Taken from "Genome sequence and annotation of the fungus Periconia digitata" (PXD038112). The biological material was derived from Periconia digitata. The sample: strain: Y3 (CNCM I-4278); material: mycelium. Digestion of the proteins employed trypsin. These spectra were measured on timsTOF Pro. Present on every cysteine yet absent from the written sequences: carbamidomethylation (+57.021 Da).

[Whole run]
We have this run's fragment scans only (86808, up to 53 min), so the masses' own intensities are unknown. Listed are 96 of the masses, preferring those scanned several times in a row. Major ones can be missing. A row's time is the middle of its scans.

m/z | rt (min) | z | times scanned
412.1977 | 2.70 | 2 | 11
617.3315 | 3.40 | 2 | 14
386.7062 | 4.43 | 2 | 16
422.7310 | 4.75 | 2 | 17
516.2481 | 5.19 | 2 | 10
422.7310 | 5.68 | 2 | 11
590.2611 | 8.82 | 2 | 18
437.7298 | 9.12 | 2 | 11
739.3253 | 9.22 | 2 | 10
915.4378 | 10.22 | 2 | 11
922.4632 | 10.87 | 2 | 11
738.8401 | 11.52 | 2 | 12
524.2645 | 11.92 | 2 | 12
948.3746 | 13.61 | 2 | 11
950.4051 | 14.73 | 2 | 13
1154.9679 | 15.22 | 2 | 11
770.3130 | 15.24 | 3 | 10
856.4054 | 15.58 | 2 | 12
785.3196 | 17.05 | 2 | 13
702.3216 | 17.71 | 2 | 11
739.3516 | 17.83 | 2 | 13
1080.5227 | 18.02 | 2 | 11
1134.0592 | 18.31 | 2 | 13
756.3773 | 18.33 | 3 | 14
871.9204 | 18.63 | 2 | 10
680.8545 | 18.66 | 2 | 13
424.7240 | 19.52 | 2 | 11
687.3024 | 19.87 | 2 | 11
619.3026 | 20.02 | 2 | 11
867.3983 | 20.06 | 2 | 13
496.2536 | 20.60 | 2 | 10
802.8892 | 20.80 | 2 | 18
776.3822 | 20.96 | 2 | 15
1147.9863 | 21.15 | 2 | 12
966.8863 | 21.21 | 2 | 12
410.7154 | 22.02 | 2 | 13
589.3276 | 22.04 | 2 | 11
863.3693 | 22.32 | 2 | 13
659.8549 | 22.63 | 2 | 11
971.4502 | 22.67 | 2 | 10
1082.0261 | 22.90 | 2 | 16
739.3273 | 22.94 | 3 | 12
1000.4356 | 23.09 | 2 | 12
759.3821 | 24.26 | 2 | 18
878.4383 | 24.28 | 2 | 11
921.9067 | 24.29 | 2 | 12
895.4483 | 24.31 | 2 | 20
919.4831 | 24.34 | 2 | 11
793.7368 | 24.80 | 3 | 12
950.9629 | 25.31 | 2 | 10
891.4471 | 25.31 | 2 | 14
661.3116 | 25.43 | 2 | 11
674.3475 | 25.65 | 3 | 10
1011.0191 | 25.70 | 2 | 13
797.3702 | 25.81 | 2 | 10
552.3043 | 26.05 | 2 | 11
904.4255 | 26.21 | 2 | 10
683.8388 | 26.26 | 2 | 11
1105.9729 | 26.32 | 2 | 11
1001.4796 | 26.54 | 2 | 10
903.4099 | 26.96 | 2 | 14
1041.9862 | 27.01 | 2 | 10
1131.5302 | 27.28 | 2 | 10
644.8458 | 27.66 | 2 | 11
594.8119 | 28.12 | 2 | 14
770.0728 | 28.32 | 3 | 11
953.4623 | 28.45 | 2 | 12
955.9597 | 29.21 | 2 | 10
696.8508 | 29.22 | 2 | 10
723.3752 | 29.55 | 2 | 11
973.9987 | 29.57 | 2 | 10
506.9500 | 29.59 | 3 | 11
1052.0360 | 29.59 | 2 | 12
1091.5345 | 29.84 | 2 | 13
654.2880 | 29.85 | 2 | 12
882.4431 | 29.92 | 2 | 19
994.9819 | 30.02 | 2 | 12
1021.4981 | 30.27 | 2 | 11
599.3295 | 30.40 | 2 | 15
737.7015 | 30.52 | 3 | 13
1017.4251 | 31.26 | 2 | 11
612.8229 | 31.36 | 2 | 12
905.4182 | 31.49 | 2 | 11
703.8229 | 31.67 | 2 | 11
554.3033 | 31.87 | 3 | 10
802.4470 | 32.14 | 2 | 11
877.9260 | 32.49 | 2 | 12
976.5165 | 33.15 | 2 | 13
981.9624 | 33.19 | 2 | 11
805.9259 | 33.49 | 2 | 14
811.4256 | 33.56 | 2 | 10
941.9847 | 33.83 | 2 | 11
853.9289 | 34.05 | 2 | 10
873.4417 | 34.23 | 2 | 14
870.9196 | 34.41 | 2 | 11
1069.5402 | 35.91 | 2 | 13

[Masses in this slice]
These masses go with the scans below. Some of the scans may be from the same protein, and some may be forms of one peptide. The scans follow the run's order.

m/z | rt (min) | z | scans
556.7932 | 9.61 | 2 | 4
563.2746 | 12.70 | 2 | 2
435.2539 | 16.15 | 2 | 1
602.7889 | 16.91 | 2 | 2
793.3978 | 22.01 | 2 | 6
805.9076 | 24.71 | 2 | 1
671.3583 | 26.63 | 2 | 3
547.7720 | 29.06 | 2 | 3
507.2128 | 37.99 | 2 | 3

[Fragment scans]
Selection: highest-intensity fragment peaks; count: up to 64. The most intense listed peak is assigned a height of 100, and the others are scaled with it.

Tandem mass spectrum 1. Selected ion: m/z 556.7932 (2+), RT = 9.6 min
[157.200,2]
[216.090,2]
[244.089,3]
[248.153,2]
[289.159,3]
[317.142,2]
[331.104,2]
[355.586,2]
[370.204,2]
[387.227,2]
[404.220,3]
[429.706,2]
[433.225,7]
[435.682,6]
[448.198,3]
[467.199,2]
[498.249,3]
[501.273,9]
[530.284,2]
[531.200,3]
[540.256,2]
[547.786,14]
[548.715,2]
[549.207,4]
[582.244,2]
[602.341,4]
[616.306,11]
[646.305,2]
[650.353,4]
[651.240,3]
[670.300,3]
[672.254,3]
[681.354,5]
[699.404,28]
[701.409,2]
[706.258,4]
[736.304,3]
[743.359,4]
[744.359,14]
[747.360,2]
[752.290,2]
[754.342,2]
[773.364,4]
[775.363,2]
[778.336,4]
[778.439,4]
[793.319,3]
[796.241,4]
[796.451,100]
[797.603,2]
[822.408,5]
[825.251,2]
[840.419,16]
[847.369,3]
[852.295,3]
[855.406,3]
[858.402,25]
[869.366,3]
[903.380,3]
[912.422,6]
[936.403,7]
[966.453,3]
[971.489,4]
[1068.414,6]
Fragment annotation:
602.341	y6
699.404	y7 +P
796.451	y8 +P
317.142	b4
387.227	y4-NH3
778.439	y8-H2O
547.786	p-H2O++
Ranking:
- SAGTPPPTGVTK	0.90
From: Methyltransferase type 11 domain-containing protein (PDIGIT_LOCUS7347, A0A9W4UE76)

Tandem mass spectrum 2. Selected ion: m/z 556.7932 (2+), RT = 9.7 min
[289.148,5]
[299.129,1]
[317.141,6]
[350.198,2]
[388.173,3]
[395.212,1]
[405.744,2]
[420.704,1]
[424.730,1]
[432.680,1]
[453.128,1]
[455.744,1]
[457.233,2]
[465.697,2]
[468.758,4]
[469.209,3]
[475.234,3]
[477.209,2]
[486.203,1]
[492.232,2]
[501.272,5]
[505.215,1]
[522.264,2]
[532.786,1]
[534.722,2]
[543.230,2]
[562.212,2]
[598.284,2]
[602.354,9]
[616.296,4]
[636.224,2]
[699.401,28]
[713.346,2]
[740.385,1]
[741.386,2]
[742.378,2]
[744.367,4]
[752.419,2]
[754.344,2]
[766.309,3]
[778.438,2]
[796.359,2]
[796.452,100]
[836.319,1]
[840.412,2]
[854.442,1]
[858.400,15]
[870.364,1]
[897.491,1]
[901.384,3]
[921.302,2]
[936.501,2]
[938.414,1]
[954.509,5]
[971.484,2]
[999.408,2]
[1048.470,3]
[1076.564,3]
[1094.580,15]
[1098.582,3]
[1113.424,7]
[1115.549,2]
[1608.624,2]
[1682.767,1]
The same precursor as scan 1 and at about the same time. Shared peaks include scan 1's b4, y6, y7 and y8.
Fragment annotation:
602.354	y6
699.401	y7 +P
350.198	y7++
796.452	y8 +P
897.491	y9 +T
954.509	y10 +G
317.141	b4
778.438	y8-H2O
936.501	y10-H2O
468.758	y10-H2O++
299.129	b4-H2O
289.148	a4
Ranking:
- SAGTPPPTGVTK	0.90
From: Methyltransferase type 11 domain-containing protein (PDIGIT_LOCUS7347, A0A9W4UE76)

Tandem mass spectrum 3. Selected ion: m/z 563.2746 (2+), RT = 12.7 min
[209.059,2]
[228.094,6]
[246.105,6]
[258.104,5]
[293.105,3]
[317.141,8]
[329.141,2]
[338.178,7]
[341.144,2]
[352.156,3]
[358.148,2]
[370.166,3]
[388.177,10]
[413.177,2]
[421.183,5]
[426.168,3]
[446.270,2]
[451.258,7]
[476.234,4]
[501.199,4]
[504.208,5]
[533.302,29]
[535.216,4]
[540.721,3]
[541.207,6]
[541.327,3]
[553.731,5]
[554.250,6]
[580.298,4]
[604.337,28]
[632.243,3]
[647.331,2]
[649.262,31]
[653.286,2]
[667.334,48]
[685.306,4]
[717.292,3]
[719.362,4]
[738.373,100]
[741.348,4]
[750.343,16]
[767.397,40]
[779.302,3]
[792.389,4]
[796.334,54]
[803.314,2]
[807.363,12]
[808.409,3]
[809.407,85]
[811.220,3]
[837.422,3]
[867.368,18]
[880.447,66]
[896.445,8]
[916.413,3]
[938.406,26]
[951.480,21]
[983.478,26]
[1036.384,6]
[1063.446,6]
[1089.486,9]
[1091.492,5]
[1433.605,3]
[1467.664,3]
Fragment annotation:
338.178	y2 +YR
451.258	y3 +I
580.298	y4 +E
667.334	y5 +S
738.373	y6 +A
809.407	y7 +A
880.447	y8 +A
951.480	y9 +A
476.234	y9++
246.105	b3 +SSA
317.141	b4 +A
388.177	b5 +A
792.389	y7-NH3
228.094	b3-H2O
370.166	b5-H2O
Ranking:
- SSAAAASEIYR	0.99
From: Methyltransferase type 11 domain-containing protein (PDIGIT_LOCUS7347, A0A9W4UE76)
Apparently also in the isolation window: GEAAFNNMDR (2+, m/z 562.74): b3 258.104, b4 329.141, y3 421.183, y5 649.262, y6 796.334, y7 867.368, y8 938.406

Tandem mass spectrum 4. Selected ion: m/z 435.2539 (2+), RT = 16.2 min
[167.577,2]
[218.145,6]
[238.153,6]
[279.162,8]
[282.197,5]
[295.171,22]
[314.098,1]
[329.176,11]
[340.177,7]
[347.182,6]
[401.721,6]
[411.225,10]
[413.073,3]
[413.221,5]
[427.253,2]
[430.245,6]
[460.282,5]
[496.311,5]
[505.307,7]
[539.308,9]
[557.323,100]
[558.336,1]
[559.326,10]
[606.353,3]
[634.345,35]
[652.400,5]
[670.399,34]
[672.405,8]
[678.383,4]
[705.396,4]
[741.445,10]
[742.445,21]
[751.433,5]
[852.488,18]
Fragment annotation:
460.282	y4
557.323	y5 +P
741.445	y7 +AL
329.176	y3-H2O
652.400	y6-H2O
295.171	b3-H2O
505.307	b5-H2O
634.345	b6-H2O
705.396	b7-H2O
411.225	internal-PLEA
Ranking:
- QALPLEAK	0.60
From: Methyltransferase type 11 domain-containing protein (PDIGIT_LOCUS7347, A0A9W4UE76), if the peptide is right

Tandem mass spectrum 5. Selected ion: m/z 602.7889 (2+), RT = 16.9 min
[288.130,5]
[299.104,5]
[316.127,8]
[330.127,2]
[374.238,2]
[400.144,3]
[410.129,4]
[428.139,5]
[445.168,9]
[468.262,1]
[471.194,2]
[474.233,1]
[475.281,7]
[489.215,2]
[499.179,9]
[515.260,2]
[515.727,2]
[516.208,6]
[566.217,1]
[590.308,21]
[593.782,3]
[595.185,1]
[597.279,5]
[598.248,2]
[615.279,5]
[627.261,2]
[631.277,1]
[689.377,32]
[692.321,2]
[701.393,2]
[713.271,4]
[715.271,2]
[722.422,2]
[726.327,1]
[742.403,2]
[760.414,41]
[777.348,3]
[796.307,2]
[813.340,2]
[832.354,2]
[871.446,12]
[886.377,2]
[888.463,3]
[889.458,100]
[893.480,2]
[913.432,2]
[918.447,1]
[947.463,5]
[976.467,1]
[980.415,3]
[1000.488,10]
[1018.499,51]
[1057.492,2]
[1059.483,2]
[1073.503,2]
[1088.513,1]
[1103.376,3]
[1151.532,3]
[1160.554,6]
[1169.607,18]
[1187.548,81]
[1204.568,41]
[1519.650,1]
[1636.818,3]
Fragment annotation:
374.238	y3 +VQK
475.281	y4 +T
590.308	y5 +D
689.377	y6 +V
760.414	y7 +A
889.458	y8 +E
1018.499	y9 +E
316.127	b2 +WE
445.168	b3 +E
516.208	b4 +A
615.279	b5 +V
742.403	y7-H2O
871.446	y8-H2O
1000.488	y9-H2O
813.340	b7-H2O
288.130	a2
593.782	p-H2O++
1204.568	p
330.127	internal-EEA
Ranking:
- WEEAVDTVQK	0.99
From: Methyltransferase type 11 domain-containing protein (PDIGIT_LOCUS7347, A0A9W4UE76)

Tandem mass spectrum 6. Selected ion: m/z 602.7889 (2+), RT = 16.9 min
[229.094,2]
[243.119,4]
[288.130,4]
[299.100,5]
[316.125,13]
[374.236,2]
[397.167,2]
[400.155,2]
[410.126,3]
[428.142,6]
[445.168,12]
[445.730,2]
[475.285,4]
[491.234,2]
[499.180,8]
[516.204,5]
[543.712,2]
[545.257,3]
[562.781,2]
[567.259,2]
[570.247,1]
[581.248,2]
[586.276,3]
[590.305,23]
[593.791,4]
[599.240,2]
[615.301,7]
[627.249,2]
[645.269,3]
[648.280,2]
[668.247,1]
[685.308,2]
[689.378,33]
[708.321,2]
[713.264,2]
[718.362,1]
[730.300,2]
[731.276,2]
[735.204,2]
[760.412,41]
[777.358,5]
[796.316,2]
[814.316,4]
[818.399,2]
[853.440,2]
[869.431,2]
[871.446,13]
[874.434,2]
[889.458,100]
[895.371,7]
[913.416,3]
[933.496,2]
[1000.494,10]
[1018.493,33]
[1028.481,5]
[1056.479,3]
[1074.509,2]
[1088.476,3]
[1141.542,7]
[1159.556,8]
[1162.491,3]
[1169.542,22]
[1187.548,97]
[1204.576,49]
Same precursor as scan 5 and at about the same time. Shared peaks include that scan's b4, y3, y4, y5, y6, y7, y8 and y9.
Fragment annotation:
374.236	y3 +VQK
475.285	y4 +T
590.305	y5 +D
689.378	y6 +V
760.412	y7 +A
889.458	y8 +E
1018.493	y9 +E
316.125	b2 +WE
445.168	b3 +E
516.204	b4 +A
730.300	b6 +VD
871.446	y8-H2O
1000.494	y9-H2O
288.130	a2
593.791	p-H2O++
1204.576	p
Ranking:
- WEEAVDTVQK	0.99
From: Methyltransferase type 11 domain-containing protein (PDIGIT_LOCUS7347, A0A9W4UE76)

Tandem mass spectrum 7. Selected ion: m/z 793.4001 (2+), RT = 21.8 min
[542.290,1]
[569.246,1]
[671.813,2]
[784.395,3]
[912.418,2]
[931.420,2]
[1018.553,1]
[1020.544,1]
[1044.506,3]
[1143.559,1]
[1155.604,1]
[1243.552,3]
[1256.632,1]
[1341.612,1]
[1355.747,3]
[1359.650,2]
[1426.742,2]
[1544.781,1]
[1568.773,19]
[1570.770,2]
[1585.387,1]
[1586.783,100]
Fragment annotation:
931.420	y8
1044.506	y9 +L
1143.559	y10 +V
542.290	b5
784.395	p-H2O++
Ranking:
- QVSQVLEQAGFDHK	0.60
From: Methyltransferase type 11 domain-containing protein (PDIGIT_LOCUS7347, A0A9W4UE76), if the peptide is right

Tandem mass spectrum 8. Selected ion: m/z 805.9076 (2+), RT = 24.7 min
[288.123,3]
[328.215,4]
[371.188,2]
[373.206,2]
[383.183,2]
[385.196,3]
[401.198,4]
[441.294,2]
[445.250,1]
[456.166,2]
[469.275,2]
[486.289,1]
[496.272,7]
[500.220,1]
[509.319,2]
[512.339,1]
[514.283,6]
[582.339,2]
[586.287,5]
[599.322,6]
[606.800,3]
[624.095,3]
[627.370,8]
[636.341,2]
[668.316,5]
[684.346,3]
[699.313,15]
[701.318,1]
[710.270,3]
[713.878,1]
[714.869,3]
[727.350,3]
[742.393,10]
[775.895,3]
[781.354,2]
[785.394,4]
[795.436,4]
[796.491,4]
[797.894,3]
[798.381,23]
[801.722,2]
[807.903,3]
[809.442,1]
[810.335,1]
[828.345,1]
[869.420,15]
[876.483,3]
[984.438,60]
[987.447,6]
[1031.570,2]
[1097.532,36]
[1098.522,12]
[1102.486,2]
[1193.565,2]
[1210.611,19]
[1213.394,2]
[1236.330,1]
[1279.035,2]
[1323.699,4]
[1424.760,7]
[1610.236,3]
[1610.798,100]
Fragment annotation:
699.313	y6
798.381	y7 +V
869.420	y8 +A
984.438	y9 +D
1097.532	y10 +I
1210.611	y11 +L
1323.699	y12 +I
1424.760	y13 +T
288.123	b3 +ADT
401.198	b4 +I
514.283	b5 +L
627.370	b6 +I
742.393	b7 +D
781.354	y7-NH3
1193.565	y11-NH3
383.183	b4-H2O
496.272	b5-H2O
795.436	b8-H2O
373.206	a4
486.289	a5
1610.798	p
Ranking:
- ADTILIDAVNSGHER	0.99
From: Methyltransferase type 11 domain-containing protein (PDIGIT_LOCUS7347, A0A9W4UE76)

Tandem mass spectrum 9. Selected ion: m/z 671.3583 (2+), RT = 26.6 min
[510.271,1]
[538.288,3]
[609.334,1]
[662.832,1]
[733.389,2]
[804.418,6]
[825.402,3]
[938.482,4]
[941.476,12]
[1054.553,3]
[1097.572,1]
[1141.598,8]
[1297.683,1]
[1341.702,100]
Fragment annotation:
733.389	y6
804.418	y7 +A
941.476	y8 +H
1054.553	y9 +I
1141.598	y10 +S
538.288	b5
609.334	b6 +A
825.402	b8 +TD
938.482	b9 +I
662.832	p-NH3++
1341.702	p
Ranking:
- SISIHATDIWAK	0.99
From: Methyltransferase type 11 domain-containing protein (PDIGIT_LOCUS7347, A0A9W4UE76)

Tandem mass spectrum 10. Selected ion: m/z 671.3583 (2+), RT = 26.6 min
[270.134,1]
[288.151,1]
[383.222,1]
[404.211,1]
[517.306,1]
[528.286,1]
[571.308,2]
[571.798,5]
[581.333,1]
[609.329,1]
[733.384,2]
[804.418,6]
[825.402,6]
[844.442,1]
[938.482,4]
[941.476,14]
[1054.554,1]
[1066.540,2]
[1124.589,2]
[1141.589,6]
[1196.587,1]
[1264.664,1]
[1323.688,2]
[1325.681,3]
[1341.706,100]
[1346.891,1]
The same precursor as scan 9 and at about the same time. Shared peaks include scan 9's b6, b8, b9, y6, y7, y8, y9 and y10.
Fragment annotation:
517.306	y4
733.384	y6 +TD
804.418	y7 +A
941.476	y8 +H
1054.554	y9 +I
1141.589	y10 +S
571.308	y10++
288.151	b3 +SIS
609.329	b6 +IHA
825.402	b8 +TD
938.482	b9 +I
383.222	b4-H2O
581.333	a6
1341.706	p
Ranking:
- SISIHATDIWAK	0.99
From: Methyltransferase type 11 domain-containing protein (PDIGIT_LOCUS7347, A0A9W4UE76)

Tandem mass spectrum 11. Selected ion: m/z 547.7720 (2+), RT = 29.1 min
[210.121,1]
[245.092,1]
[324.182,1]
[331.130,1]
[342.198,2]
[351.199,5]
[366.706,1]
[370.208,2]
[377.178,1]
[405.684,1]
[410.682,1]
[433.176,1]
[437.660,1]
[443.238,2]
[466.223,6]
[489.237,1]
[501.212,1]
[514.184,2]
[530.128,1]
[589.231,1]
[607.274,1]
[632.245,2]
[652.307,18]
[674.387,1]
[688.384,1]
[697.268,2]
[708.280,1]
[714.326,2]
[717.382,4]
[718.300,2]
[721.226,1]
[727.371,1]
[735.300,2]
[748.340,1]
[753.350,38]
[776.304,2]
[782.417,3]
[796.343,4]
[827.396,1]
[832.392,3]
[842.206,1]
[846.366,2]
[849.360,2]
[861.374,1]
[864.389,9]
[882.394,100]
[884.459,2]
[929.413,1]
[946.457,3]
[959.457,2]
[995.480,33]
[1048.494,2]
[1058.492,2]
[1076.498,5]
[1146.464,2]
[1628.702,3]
Fragment annotation:
351.199	y3 +GFK
466.223	y4 +D
652.307	y5 +W
753.350	y6 +T
377.178	y6++
882.394	y7 +E
995.480	y8 +L
342.198	b3 +VLE
443.238	b4 +T
864.389	y7-H2O
489.237	y8-H2O++
Ranking:
- VLETWDGFK	0.99
From: Methyltransferase type 11 domain-containing protein (PDIGIT_LOCUS7347, A0A9W4UE76)

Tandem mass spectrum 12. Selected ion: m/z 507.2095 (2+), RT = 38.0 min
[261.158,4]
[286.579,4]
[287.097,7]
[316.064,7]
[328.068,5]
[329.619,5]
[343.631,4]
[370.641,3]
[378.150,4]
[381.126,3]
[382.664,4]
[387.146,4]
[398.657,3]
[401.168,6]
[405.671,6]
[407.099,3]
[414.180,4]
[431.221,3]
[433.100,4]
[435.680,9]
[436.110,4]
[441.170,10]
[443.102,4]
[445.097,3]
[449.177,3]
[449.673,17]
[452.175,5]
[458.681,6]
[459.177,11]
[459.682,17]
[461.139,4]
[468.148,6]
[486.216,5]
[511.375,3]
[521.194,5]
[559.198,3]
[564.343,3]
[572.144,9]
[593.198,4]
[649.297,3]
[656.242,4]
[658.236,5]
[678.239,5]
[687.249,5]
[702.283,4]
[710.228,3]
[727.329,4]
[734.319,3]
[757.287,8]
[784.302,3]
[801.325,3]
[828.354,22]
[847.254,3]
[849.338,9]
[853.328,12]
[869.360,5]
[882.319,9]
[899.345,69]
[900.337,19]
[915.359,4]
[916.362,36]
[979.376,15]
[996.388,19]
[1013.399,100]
Fragment annotation: -
Ranking: unknown

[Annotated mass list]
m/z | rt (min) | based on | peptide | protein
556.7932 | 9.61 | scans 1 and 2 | SAGTPPPTGVTK | Methyltransferase type 11 domain-containing protein (A0A9W4UE76)
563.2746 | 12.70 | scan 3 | SSAAAASEIYR | Methyltransferase type 11 domain-containing protein (A0A9W4UE76)
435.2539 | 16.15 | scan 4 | QALPLEAK (uncertain) | Methyltransferase type 11 domain-containing protein (A0A9W4UE76), if the peptide is right
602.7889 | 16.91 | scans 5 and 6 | WEEAVDTVQK | Methyltransferase type 11 domain-containing protein (A0A9W4UE76)
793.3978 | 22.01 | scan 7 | QVSQVLEQAGFDHK (uncertain) | Methyltransferase type 11 domain-containing protein (A0A9W4UE76), if the peptide is right
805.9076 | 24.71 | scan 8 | ADTILIDAVNSGHER | Methyltransferase type 11 domain-containing protein (A0A9W4UE76)
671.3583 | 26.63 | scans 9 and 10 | SISIHATDIWAK | Methyltransferase type 11 domain-containing protein (A0A9W4UE76)
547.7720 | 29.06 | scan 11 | VLETWDGFK | Methyltransferase type 11 domain-containing protein (A0A9W4UE76)
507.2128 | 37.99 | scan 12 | unassigned | -

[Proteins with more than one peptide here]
- Scans 1, 2, 3, 5, 6, 8, 9, 10 and 11: 6 peptides of Methyltransferase type 11 domain-containing protein (PDIGIT_LOCUS7347, A0A9W4UE76). These scans cover residues 66-77, 124-134, 148-162, 165-176 and 238-256 of its 276 residues. Scans 4 and 7 may belong here too.